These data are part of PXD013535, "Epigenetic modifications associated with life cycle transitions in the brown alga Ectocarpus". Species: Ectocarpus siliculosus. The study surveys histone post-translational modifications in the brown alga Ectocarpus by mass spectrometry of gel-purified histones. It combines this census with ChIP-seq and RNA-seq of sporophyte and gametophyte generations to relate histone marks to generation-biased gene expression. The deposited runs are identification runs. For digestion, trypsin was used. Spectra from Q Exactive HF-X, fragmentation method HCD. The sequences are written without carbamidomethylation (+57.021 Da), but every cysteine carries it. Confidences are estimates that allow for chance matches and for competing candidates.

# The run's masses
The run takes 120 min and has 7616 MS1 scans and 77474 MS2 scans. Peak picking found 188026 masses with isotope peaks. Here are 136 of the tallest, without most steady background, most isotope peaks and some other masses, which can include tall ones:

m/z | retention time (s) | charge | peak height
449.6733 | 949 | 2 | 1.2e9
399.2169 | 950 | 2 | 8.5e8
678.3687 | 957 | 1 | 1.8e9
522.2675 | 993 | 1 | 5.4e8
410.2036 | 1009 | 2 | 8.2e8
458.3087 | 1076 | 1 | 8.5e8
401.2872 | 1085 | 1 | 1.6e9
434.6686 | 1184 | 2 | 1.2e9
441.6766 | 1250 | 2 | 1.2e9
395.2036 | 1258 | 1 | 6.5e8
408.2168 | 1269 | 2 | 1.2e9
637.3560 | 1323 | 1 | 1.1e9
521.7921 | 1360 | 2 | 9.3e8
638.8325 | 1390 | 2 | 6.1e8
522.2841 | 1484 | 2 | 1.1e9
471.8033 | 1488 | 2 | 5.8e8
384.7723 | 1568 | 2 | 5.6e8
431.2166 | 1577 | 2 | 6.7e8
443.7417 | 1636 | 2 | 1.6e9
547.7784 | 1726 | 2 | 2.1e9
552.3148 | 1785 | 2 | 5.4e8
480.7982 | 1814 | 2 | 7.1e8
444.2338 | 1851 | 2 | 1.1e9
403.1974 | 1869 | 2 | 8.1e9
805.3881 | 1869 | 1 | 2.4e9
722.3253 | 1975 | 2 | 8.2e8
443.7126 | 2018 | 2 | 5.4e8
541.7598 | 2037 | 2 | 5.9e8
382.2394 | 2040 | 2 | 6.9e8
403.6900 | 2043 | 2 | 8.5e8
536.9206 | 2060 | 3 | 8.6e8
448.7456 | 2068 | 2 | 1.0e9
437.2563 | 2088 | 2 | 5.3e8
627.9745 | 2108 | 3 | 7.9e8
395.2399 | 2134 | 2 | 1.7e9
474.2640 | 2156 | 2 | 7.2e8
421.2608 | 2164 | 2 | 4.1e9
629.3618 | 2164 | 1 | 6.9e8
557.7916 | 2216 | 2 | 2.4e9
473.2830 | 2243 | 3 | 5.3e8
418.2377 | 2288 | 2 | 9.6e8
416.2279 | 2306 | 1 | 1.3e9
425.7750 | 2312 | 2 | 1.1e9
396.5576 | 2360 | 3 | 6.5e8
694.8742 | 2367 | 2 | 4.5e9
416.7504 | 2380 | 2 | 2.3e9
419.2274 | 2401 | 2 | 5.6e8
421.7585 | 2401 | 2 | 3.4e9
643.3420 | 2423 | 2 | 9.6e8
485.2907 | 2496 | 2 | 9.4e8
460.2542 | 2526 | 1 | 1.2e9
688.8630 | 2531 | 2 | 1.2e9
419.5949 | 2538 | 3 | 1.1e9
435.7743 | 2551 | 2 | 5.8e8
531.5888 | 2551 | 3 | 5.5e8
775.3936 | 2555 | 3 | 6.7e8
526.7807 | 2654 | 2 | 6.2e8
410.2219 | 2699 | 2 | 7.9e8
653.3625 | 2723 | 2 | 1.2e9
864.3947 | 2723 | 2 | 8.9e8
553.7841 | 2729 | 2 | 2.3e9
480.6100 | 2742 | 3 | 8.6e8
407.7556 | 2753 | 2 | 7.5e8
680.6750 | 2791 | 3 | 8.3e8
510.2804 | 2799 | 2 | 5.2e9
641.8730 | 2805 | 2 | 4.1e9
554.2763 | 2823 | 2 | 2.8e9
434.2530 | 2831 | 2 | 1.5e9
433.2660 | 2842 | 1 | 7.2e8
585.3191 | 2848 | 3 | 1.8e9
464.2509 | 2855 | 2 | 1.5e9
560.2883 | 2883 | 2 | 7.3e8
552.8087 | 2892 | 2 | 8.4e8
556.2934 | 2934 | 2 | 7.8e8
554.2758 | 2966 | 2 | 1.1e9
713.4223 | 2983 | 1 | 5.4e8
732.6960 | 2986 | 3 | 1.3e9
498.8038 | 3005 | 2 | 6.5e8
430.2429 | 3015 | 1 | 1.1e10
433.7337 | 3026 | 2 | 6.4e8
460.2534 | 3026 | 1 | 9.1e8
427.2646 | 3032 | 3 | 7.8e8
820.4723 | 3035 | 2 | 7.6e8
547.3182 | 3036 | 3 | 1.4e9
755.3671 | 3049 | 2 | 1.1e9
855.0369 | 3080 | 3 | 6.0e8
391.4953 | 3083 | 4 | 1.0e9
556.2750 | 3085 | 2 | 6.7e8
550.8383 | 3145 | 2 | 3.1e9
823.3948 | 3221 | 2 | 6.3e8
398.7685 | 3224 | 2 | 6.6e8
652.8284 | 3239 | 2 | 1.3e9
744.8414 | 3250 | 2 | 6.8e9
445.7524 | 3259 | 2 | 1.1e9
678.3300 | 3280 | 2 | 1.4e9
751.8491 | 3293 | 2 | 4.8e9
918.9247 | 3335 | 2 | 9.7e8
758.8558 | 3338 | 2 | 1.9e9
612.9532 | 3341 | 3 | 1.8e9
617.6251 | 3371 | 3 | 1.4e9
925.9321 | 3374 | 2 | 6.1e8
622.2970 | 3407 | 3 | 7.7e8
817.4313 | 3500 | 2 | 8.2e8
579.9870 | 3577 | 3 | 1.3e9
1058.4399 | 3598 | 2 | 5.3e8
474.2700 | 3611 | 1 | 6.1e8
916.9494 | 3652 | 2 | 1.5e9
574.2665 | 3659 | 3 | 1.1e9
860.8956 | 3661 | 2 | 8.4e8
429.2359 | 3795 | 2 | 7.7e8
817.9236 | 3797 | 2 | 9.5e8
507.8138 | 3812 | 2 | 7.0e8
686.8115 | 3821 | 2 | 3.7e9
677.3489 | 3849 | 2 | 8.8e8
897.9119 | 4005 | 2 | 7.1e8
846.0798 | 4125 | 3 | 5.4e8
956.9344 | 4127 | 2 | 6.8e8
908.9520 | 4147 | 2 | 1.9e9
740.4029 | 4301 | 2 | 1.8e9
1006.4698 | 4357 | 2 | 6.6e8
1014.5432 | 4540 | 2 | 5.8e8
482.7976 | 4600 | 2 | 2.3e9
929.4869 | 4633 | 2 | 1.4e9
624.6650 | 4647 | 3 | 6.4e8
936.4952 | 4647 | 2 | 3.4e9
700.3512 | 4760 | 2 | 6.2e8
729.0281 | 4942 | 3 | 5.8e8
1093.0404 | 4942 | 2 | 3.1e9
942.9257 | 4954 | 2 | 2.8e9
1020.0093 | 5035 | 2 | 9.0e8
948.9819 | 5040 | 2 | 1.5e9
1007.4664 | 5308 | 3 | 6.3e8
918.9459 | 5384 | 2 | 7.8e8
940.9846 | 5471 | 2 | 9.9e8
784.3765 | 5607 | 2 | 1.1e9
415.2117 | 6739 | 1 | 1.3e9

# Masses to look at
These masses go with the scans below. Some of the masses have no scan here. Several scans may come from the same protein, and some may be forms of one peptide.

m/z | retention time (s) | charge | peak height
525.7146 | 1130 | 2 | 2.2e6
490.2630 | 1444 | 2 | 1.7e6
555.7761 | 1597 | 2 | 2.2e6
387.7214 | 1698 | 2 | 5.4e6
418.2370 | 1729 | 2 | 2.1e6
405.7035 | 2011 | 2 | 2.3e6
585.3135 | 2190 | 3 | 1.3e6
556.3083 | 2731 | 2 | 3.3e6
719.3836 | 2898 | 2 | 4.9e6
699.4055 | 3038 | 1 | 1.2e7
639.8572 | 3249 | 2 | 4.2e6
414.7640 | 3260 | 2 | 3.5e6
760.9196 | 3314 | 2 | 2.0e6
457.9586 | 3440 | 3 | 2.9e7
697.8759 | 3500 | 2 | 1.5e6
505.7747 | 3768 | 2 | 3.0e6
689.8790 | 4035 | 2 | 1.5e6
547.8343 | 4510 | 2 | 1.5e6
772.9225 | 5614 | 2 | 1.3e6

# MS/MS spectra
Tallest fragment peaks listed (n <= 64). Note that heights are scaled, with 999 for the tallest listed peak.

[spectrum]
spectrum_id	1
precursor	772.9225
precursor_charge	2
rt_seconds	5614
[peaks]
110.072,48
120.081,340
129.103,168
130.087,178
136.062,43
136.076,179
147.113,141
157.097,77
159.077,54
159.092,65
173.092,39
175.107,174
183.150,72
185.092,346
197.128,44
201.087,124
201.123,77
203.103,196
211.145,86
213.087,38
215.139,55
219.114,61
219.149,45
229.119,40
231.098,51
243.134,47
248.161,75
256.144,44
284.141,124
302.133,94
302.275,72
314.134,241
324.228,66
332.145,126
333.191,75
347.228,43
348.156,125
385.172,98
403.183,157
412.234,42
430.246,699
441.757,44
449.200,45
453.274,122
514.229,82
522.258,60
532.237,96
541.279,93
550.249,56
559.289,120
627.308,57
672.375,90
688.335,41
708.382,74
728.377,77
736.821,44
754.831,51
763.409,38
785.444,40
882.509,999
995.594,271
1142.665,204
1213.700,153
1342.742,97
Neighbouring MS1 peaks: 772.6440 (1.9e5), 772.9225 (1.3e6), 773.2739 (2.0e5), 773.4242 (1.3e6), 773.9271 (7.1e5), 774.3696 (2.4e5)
Explained peaks:
147.113 → y1+ +K
333.191 → y2+ +W
430.246 → y3+ +P
559.289 → y4+ +E
672.375 → y5+ +L
882.509 → y7+ +PL
441.757 → y7++
995.594 → y8+ +L
1142.665 → y9+ +F
1213.700 → y10+ +A
1342.742 → y11+ +E
203.103 → b2+ +TT
332.145 → b3+ +E
403.183 → b4+ +A
550.249 → b5+ +F
129.103 → y1-H2O+
130.087 → y1-NH3+
412.234 → y3-H2O+
541.279 → y4-H2O+
185.092 → b2-H2O+
314.134 → b3-H2O+
385.172 → b4-H2O+
532.237 → b5-H2O+
175.107 → a2+
522.258 → a5+
173.092 → int. EA-CO
183.150 → int. LP-CO
201.087 → int. EA
211.145 → int. LP
213.087 → int. TE-H2O
215.139 → int. LE-CO
219.114 → int. AF
231.098 → int. TE
243.134 → int. LE
256.144 → int. PW-CO
284.141 → int. PW
302.133 → int. TEA
324.228 → int. LPL
348.156 → int. EAF
449.200 → int. TEAF
453.274 → int. PLLE
120.081 → F immonium
159.092 → W immonium
Peptide candidates:
* TTEAFLPLLEPWK, probability 99%

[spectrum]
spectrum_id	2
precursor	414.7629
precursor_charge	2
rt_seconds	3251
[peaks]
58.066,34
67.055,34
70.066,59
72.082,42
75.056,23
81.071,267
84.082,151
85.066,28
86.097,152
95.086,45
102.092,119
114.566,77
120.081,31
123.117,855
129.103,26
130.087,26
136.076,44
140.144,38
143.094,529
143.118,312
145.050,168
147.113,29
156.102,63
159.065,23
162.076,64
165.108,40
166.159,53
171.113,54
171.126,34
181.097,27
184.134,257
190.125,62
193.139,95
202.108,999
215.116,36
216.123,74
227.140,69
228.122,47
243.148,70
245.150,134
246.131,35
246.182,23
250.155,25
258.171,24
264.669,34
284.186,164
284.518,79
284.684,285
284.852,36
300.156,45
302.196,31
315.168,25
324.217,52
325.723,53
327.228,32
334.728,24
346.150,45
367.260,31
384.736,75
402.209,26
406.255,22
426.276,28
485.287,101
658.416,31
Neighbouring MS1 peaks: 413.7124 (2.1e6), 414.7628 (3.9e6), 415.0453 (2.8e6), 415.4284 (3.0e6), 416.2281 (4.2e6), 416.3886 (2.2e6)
Explained peaks:
147.113 → y1+ +K
246.182 → y2+ +V
658.416 → y6+
171.113 → b2+ +GI
129.103 → y1-H2O+
130.087 → y1-NH3+
143.118 → a2+
406.255 → prec-NH3++
72.082 → V immonium
84.082 → K-NH3 immonium
86.097 → L/I immonium
Peptide candidates:
* GIGLEIVK, probability 90%

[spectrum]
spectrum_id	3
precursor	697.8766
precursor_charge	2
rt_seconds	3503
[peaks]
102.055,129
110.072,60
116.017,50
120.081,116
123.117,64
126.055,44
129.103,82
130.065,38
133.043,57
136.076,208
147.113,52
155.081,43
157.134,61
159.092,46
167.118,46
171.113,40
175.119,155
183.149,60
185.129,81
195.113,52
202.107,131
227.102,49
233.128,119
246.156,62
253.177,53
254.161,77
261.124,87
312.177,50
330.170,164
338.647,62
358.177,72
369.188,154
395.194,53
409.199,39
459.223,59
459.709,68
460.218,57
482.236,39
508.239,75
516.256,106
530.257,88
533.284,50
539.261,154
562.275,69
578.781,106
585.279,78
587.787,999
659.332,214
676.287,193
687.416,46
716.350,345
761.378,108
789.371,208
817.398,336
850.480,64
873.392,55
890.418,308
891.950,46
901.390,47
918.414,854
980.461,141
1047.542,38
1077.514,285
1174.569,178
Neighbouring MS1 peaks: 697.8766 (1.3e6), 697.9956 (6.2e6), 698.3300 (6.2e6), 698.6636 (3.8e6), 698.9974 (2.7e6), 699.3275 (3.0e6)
Explained peaks:
175.119 → y1+ +R
246.156 → y2+ +A
687.416 → y6+
850.480 → y7+ +Y
185.129 → b2+ +AL
167.118 → b2-H2O+
157.134 → a2+
136.076 → Y immonium
Peptide candidates:
* ALVNM(+15.99)YTVQLAR, probability 90%

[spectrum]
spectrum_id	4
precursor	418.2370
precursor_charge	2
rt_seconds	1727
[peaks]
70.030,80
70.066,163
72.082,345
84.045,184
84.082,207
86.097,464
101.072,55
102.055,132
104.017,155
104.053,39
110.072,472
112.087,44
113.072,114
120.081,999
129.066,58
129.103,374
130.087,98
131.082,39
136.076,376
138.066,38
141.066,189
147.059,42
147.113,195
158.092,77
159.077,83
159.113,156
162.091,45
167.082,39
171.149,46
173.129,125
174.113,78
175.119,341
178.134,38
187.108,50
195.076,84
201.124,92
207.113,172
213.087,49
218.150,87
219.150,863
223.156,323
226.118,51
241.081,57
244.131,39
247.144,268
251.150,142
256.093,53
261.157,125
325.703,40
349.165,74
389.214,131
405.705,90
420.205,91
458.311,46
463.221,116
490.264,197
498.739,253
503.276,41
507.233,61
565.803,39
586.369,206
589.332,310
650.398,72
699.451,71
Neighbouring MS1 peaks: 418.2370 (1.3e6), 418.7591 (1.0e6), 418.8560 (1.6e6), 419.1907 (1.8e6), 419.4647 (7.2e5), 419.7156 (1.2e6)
Explained peaks:
147.113 → y1+ +K
261.157 → y2+ +N
389.214 → y4+ +GA
490.264 → y5+ +T
589.332 → y6+ +V
247.144 → b2+ +FV
129.103 → y1-H2O+
130.087 → y1-NH3+
244.131 → y2-NH3+
219.150 → a2+
72.082 → V immonium
84.082 → K-NH3 immonium
120.081 → F immonium
Peptide candidates:
* FVVTGANK, probability 99%

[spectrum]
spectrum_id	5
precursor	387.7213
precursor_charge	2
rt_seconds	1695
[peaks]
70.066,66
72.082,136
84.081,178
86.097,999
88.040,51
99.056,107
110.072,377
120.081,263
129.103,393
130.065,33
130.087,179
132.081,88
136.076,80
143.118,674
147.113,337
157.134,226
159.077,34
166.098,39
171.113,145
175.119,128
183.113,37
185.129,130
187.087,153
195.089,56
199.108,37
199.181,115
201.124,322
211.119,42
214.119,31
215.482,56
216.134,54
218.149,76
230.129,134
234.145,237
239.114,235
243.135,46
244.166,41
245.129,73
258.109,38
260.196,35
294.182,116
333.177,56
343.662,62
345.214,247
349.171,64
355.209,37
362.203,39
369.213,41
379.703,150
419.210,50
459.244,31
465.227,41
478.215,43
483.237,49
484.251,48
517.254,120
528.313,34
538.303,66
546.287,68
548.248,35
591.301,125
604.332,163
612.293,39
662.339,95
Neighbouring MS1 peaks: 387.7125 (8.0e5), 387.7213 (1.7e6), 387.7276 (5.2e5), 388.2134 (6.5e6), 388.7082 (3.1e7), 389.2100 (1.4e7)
Explained peaks: nothing assigned
Peptide candidates: unassigned

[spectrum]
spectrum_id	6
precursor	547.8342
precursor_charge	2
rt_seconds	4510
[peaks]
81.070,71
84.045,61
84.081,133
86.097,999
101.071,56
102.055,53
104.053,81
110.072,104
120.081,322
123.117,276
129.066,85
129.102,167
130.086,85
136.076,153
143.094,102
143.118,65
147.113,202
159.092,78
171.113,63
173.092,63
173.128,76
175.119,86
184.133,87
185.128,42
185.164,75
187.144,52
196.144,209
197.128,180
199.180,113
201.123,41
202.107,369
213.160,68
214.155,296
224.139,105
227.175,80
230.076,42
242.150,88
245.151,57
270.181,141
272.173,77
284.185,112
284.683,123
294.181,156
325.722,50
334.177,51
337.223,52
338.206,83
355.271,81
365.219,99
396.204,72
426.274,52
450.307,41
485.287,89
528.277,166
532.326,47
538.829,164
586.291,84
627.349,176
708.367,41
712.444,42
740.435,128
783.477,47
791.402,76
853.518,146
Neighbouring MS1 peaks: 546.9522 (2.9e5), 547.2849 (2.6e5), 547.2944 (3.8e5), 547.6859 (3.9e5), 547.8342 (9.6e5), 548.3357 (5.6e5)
Explained peaks:
147.113 → y1+ +K
294.181 → y2+ +F
365.219 → y3+ +A
528.277 → y4+ +Y
627.349 → y5+ +V
740.435 → y6+ +L
853.518 → y7+ +L
242.150 → b2+ +QI
129.102 → y1-H2O+
130.086 → y1-NH3+
224.139 → b2-H2O+
337.223 → b3-H2O+
338.206 → b3-NH3+
450.307 → b4-H2O+
712.444 → b6-H2O+
783.477 → b7-H2O+
101.071 → a1+
214.155 → a2+
538.829 → prec-H2O++
185.164 → int. LV-CO
199.180 → int. IL-CO
213.160 → int. LV
227.175 → int. IL
334.177 → int. VYA
84.045 → Q-NH3 immonium
84.081 → K-NH3 immonium
86.097 → L/I immonium
120.081 → F immonium
136.076 → Y immonium
Peptide candidates:
* QILLVYAFK, probability 99%

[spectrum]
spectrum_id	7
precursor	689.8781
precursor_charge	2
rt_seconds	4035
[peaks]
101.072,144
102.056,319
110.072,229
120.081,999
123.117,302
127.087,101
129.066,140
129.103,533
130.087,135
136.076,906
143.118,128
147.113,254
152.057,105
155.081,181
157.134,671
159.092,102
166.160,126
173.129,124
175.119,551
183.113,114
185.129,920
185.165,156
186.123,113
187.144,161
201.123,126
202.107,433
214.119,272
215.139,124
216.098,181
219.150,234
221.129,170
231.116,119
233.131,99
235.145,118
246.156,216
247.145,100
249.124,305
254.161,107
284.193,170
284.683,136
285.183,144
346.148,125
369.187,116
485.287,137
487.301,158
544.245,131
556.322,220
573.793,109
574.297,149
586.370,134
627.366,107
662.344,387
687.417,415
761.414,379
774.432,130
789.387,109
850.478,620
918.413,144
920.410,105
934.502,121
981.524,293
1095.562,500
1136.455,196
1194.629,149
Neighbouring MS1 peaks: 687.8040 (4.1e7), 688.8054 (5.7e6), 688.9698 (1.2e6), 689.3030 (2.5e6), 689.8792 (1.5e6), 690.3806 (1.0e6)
Against scan 3, this peptide measures about 16.00 Da lighter. The peaks in common include scan 3's b2+, y1+, y2+, y6+ and y7+.
Explained peaks:
175.119 → y1+ +R
246.156 → y2+ +A
487.301 → y4+ +QL
586.370 → y5+ +V
687.417 → y6+ +T
850.478 → y7+ +Y
981.524 → y8+ +M
1095.562 → y9+ +N
1194.629 → y10+ +V
185.129 → b2+ +AL
157.134 → a2+
101.072 → Q immonium
136.076 → Y immonium
Peptide candidates:
* ALVNMYTVQLAR, probability 99%

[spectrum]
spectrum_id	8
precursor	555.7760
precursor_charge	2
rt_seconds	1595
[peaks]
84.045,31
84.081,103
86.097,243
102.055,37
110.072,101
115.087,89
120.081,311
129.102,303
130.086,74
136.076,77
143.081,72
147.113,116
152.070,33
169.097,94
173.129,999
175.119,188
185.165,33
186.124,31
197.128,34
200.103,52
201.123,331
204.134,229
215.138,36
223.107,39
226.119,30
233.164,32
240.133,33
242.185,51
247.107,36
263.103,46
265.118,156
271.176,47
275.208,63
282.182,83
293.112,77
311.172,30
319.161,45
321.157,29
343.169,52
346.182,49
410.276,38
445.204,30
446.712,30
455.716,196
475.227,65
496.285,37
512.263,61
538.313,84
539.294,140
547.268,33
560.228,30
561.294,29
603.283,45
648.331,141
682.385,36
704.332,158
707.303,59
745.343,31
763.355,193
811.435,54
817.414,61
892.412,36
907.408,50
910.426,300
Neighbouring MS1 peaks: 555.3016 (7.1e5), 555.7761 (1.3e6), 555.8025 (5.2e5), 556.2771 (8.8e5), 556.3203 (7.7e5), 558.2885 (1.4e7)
Explained peaks:
147.113 → y1+ +K
204.134 → y2+ +G
319.161 → y3+ +D
561.294 → y5+ +NK
648.331 → y6+ +S
763.355 → y7+ +D
910.426 → y8+ +F
455.716 → y8++
512.263 → y9++ +L
201.123 → b2+ +SL
907.408 → b8+
129.102 → y1-H2O+
130.086 → y1-NH3+
186.124 → y2-H2O+
745.343 → y7-H2O+
892.412 → y8-H2O+
446.712 → y8-H2O++
445.204 → b4-H2O+
173.129 → a2+
547.268 → prec-NH3++
263.103 → int. FD
84.081 → K-NH3 immonium
86.097 → L/I immonium
120.081 → F immonium
Peptide candidates:
* SLFDSNKDGK, probability 99%

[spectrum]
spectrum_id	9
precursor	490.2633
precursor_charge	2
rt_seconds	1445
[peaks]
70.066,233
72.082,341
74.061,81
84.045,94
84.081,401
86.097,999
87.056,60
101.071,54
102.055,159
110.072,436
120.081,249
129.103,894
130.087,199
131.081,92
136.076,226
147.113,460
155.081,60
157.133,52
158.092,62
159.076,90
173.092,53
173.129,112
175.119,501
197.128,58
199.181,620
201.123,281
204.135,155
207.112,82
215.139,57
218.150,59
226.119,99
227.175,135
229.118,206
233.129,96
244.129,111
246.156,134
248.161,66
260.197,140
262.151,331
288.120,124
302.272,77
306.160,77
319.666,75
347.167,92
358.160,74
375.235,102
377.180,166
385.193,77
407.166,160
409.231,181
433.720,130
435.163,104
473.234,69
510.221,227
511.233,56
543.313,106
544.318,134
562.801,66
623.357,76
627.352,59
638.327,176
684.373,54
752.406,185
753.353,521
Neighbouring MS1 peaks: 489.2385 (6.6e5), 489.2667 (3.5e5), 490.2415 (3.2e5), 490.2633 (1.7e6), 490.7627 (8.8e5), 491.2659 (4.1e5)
Explained peaks:
175.119 → y1+ +R
347.167 → y3+ +GD
638.327 → y5+ +KY
319.666 → y5++
753.353 → y6+ +D
377.180 → y6++
433.720 → y7++ +I
227.175 → b2+ +LI
158.092 → y1-NH3+
199.181 → a2+
84.081 → K-NH3 immonium
86.097 → L/I immonium
136.076 → Y immonium
Peptide candidates:
* LIDKYGDR, probability 95%

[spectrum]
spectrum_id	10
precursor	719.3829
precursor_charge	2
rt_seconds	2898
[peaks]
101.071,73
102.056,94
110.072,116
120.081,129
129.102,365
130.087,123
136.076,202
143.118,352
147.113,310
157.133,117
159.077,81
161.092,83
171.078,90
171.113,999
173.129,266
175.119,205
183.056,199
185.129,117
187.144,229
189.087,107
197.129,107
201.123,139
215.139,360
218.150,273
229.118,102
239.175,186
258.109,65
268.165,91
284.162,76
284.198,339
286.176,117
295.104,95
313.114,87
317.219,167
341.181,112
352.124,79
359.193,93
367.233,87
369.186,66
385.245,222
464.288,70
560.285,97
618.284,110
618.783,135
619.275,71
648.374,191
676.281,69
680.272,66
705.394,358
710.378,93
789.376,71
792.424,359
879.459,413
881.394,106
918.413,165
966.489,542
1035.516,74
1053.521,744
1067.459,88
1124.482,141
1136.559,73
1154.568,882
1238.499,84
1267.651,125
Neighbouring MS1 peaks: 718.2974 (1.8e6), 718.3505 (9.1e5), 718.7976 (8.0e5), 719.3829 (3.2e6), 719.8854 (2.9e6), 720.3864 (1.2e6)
Explained peaks:
147.113 → y1+ +K
218.150 → y2+ +A
317.219 → y3+ +V
464.288 → y4+ +F
648.374 → y6+ +PS
705.394 → y7+ +G
792.424 → y8+ +S
879.459 → y9+ +S
966.489 → y10+ +S
1053.521 → y11+ +S
1154.568 → y12+ +T
1267.651 → y13+ +I
171.113 → b2+ +VA
284.198 → b3+ +I
385.245 → b4+ +T
129.102 → y1-H2O+
130.087 → y1-NH3+
201.123 → y2-NH3+
1035.516 → y11-H2O+
1136.559 → y12-H2O+
367.233 → b4-H2O+
143.118 → a2+
710.378 → prec-H2O++
157.133 → int. AI-CO
161.092 → int. TS-CO
171.078 → int. TS-H2O
185.129 → int. AI
187.144 → int. IT-CO
189.087 → int. TS
197.129 → int. IT-H2O
215.139 → int. IT
268.165 → int. AIT-H2O
286.176 → int. AIT
120.081 → F immonium
Peptide candidates:
* VAITSSSSGPSFVAK, probability 99%

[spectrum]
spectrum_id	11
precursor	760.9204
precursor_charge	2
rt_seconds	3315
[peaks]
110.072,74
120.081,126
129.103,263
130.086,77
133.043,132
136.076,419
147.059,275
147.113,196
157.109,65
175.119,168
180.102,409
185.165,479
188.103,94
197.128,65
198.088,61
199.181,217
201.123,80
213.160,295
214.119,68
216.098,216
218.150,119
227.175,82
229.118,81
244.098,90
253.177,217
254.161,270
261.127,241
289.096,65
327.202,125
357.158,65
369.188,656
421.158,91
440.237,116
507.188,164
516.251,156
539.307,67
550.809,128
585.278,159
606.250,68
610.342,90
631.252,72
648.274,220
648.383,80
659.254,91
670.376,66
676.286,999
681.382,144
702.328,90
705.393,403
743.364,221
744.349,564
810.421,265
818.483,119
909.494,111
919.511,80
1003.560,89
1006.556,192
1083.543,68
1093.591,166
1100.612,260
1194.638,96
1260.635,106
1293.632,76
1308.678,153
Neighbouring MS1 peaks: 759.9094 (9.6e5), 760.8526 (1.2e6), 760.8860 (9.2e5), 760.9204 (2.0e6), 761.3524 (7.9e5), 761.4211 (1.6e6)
Explained peaks:
147.113 → y1+ +K
218.150 → y2+ +A
705.393 → y7+
818.483 → y8+ +L
1006.556 → y10+ +ST
1093.591 → y11+ +S
1194.638 → y12+ +T
1308.678 → y13+ +N
213.160 → b2+ +IV
327.202 → b3+ +N
129.103 → y1-H2O+
130.086 → y1-NH3+
201.123 → y2-NH3+
185.165 → a2+
120.081 → F immonium
Peptide candidates:
* IVNTSSTLGPSFVAK, probability 99%
Probably co-isolated: IM(+15.99)CPPNIYGNVVK (2+), giving b2+ 261.127, b3+ 421.158, y9+ 1003.560, y10+ 1100.612, y11+ 1260.635

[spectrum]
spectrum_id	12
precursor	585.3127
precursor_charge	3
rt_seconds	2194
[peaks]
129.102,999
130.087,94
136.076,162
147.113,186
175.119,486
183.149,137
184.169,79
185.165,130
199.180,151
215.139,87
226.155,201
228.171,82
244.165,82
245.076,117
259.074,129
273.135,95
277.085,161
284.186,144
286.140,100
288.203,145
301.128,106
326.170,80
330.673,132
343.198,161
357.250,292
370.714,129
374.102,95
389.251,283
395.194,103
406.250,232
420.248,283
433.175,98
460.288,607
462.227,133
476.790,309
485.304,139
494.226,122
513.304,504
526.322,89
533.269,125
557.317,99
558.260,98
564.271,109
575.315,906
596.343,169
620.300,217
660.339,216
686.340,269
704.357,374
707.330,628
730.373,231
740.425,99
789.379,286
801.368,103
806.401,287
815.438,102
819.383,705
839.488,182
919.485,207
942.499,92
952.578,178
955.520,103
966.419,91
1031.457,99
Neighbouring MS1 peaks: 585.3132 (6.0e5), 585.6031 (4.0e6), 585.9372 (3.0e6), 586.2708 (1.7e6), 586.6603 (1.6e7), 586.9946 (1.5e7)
Explained peaks:
147.113 → y1+ +K
730.373 → y7+
955.520 → y9+ +PK
301.128 → b2+ +HY
129.102 → y1-H2O+
130.087 → y1-NH3+
273.135 → a2+
136.076 → Y immonium
Peptide candidates:
* HYGVGATLPKPVDNTGK, probability 90%
Probably co-isolated: KVDGLM(+15.99)EM(+15.99)DEDATIR (3+), giving y1+ 175.119, b2+ 228.171, y2+ 288.203, b3+ 343.198, y3+ 389.251, y4+ 460.288, b5+ 513.304, y5+ 575.315, b6+ 660.339, y6+ 704.357, b7+ 789.379, y7+ 819.383, y8+ 966.419

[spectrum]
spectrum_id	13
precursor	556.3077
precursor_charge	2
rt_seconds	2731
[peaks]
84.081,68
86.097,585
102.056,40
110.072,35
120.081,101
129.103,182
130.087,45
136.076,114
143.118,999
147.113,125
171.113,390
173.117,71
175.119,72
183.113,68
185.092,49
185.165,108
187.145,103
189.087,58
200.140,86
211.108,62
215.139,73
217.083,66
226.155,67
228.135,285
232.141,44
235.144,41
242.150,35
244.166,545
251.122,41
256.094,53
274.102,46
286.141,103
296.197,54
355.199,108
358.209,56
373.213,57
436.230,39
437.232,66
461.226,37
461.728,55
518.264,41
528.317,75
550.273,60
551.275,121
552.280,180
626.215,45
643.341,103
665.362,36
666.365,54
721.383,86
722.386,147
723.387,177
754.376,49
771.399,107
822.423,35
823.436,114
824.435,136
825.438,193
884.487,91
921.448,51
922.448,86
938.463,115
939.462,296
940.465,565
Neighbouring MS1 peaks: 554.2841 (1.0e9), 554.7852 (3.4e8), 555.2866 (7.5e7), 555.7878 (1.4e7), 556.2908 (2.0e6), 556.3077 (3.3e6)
Explained peaks:
147.113 → y1+ +K
244.166 → y2+ +P
358.209 → y3+ +N
528.317 → y5+ +GI
643.341 → y6+ +D
771.399 → y7+ +Q
884.487 → y8+ +I
228.135 → b2+ +LN
129.103 → y1-H2O+
130.087 → y1-NH3+
226.155 → y2-H2O+
754.376 → y7-NH3+
211.108 → b2-NH3+
200.140 → a2+
286.141 → int. DGI
84.081 → K-NH3 immonium
86.097 → L/I immonium
Peptide candidates:
* LNIQDGINPK, probability 99%

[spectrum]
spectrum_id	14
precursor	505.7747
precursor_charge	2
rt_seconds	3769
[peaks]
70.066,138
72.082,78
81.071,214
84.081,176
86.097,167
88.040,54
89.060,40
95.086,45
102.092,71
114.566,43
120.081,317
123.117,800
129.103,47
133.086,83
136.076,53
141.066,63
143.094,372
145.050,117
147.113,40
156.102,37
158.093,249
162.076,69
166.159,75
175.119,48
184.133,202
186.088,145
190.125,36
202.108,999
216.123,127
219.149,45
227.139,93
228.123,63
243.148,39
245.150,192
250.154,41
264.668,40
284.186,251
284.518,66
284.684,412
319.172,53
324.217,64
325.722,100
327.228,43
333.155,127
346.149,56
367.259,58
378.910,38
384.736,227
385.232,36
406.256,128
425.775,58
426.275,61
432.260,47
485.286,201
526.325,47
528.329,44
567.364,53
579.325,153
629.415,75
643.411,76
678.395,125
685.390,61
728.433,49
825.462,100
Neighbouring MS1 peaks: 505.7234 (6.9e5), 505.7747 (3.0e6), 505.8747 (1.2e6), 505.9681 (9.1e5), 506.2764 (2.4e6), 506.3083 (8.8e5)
Explained peaks:
175.119 → y1+ +R
319.172 → y3+ +GS
432.260 → y4+ +L
579.325 → y5+ +F
678.395 → y6+ +V
825.462 → y7+ +F
186.088 → b2+ +NA
333.155 → b3+ +F
158.093 → a2+
72.082 → V immonium
86.097 → L/I immonium
120.081 → F immonium
Peptide candidates:
* NAFVFLGSR, probability 99%

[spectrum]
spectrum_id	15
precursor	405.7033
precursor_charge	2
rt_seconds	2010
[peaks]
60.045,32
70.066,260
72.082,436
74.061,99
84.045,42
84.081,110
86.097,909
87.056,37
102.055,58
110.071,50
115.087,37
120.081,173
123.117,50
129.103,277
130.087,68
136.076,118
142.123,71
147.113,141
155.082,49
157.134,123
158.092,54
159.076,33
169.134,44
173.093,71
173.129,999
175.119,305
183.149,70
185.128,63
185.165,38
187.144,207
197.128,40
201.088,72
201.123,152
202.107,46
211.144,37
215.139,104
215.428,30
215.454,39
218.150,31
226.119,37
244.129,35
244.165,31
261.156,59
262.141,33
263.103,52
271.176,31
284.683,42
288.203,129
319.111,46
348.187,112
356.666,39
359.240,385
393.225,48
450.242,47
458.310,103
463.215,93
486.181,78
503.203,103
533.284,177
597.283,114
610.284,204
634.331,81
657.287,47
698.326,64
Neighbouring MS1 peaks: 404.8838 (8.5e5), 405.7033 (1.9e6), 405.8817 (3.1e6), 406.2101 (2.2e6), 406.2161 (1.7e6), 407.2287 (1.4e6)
Relative to scan 8, this peptide measures about 300.15 Da lighter. Shared peaks include that scan's b2+ and y1+. Shifted by that mass: that scan's y5+ to 261.156 (y2+ here), y8+ to 610.284 (y5+ here).
Explained peaks:
147.113 → y1+ +K
261.156 → y2+ +N
610.284 → y5+ +FDS
201.123 → b2+ +SL
348.187 → b3+ +F
463.215 → b4+ +D
129.103 → y1-H2O+
130.087 → y1-NH3+
244.129 → y2-NH3+
60.045 → a1+
173.129 → a2+
84.081 → K-NH3 immonium
86.097 → L/I immonium
87.056 → N immonium
120.081 → F immonium
Peptide candidates:
* SLFDSNK, probability 98%

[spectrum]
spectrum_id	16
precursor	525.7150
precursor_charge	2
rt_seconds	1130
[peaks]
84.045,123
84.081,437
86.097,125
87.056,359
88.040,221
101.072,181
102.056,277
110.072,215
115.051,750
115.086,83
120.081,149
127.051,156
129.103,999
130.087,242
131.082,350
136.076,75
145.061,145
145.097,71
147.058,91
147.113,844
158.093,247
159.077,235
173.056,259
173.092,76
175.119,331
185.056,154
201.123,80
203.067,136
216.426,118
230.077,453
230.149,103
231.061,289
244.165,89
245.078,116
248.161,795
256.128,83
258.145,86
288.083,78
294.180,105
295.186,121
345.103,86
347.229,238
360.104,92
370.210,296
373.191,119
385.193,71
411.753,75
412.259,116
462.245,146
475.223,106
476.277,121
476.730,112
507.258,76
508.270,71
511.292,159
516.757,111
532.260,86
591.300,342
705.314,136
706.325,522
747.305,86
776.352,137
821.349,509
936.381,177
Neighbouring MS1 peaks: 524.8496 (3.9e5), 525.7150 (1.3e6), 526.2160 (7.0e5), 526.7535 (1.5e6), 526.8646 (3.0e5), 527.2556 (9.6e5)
Explained peaks:
147.113 → y1+ +K
248.161 → y2+ +T
347.229 → y3+ +V
476.277 → y4+ +E
591.300 → y5+ +D
706.325 → y6+ +D
821.349 → y7+ +D
936.381 → y8+ +D
115.051 → b2+ +GG
230.077 → b3+ +D
345.103 → b4+ +D
129.103 → y1-H2O+
130.087 → y1-NH3+
230.149 → y2-H2O+
87.056 → a2+
145.061 → int. GD-CO
173.056 → int. GD
201.123 → int. VT
203.067 → int. DD-CO
231.061 → int. DD
245.078 → int. DE
288.083 → int. GDD
360.104 → int. DDE
84.045 → E-H2O immonium
84.081 → K-NH3 immonium
88.040 → D immonium
102.056 → E immonium
Peptide candidates:
* GGDDDDEVTK, probability 99%

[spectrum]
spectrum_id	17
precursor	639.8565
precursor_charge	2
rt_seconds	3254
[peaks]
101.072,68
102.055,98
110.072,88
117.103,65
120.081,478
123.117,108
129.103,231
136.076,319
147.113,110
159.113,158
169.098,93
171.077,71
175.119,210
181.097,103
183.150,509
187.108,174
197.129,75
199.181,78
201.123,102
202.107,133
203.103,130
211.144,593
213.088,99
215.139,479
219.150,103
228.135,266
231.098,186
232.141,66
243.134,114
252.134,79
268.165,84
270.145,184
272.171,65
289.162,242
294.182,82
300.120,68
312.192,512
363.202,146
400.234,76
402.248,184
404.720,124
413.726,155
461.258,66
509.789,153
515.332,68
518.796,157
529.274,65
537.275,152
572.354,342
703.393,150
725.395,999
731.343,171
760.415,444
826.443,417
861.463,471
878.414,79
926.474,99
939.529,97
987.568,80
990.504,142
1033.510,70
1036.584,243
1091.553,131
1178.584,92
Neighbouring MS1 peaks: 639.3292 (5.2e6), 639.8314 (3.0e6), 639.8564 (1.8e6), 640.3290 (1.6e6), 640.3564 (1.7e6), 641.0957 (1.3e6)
Explained peaks:
175.119 → y1+ +R
272.171 → y2+ +P
400.234 → y3+ +Q
529.274 → y4+ +E
725.395 → y6+ +PV
363.202 → y6++
826.443 → y7+ +T
413.726 → y7++
939.529 → y8+ +L
1036.584 → y9+ +P
518.796 → y9++
243.134 → b2+ +EI
404.720 → y7-H2O++
461.258 → y8-H2O++
509.789 → y9-H2O++
102.055 → a1+
215.139 → a2+
312.192 → a3+
101.072 → Q immonium
Peptide candidates:
* EIPLTPVEQPR, probability 99%
Probably co-isolated: VSTETGMGLLGGR (2+), giving b2+ 187.108, y2+ 232.141, y3+ 289.162, y4+ 402.248, y5+ 515.332, y6+ 572.354, y7+ 703.393, y8+ 760.415, y9+ 861.463, y10+ 990.504, y11+ 1091.553, y12+ 1178.584

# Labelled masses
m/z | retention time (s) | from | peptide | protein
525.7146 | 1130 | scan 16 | GGDDDDEVTK | EF-hand domain-containing protein (D8LD19)
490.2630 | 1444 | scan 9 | LIDKYGDR | EF-hand domain-containing protein (D8LD19)
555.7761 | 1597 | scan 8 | SLFDSNKDGK | EF-hand domain-containing protein (D8LD19)
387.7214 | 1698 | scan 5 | unassigned | -
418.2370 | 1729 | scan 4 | FVVTGANK | Uncharacterized protein (D8LID5)
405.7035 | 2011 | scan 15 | SLFDSNK | EF-hand domain-containing protein (D8LD19)
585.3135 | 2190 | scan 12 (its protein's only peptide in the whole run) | HYGVGATLPKPVDNTGK | Calnexin (D7FJ85) (rests on one peptide)
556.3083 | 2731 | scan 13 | LNIQDGINPK | ycf4
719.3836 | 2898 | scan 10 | VAITSSSSGPSFVAK | a variant or close relative of Uncharacterized protein (D8LID5)
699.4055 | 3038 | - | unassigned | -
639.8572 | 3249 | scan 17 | EIPLTPVEQPR | ycf4
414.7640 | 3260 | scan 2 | GIGLEIVK | Uncharacterized protein (D8LID5)
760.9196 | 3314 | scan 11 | IVNTSSTLGPSFVAK | Uncharacterized protein (D8LID5)
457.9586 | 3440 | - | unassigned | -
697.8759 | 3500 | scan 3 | ALVNM(+15.99)YTVQLAR | Uncharacterized protein (D8LID5)
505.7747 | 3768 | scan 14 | NAFVFLGSR | Uncharacterized protein (D8LID5)
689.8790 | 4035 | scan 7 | ALVNMYTVQLAR | Uncharacterized protein (D8LID5)
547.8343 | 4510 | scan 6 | QILLVYAFK | ycf4
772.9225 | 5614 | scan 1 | TTEAFLPLLEPWK | Uncharacterized protein (D8LID5)

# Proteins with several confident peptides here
- Scans 1, 2, 3, 4, 7, 10, 11 and 14: 7 peptides of Uncharacterized protein (Esi_0022_0047, D8LID5) or of its close relatives.
- Scans 6, 13 and 17: 3 peptides of Photosystem I assembly protein Ycf4 (ycf4, D1J7C6). These scans cover residues 113-121, 128-137 and 149-159 of its 182 residues.
- Scans 8, 9, 15 and 16: 4 peptides of EF-hand domain-containing protein (Esi_0112_0084, D8LD19). These scans cover residues 88-105 and 163-172 of its 210 residues.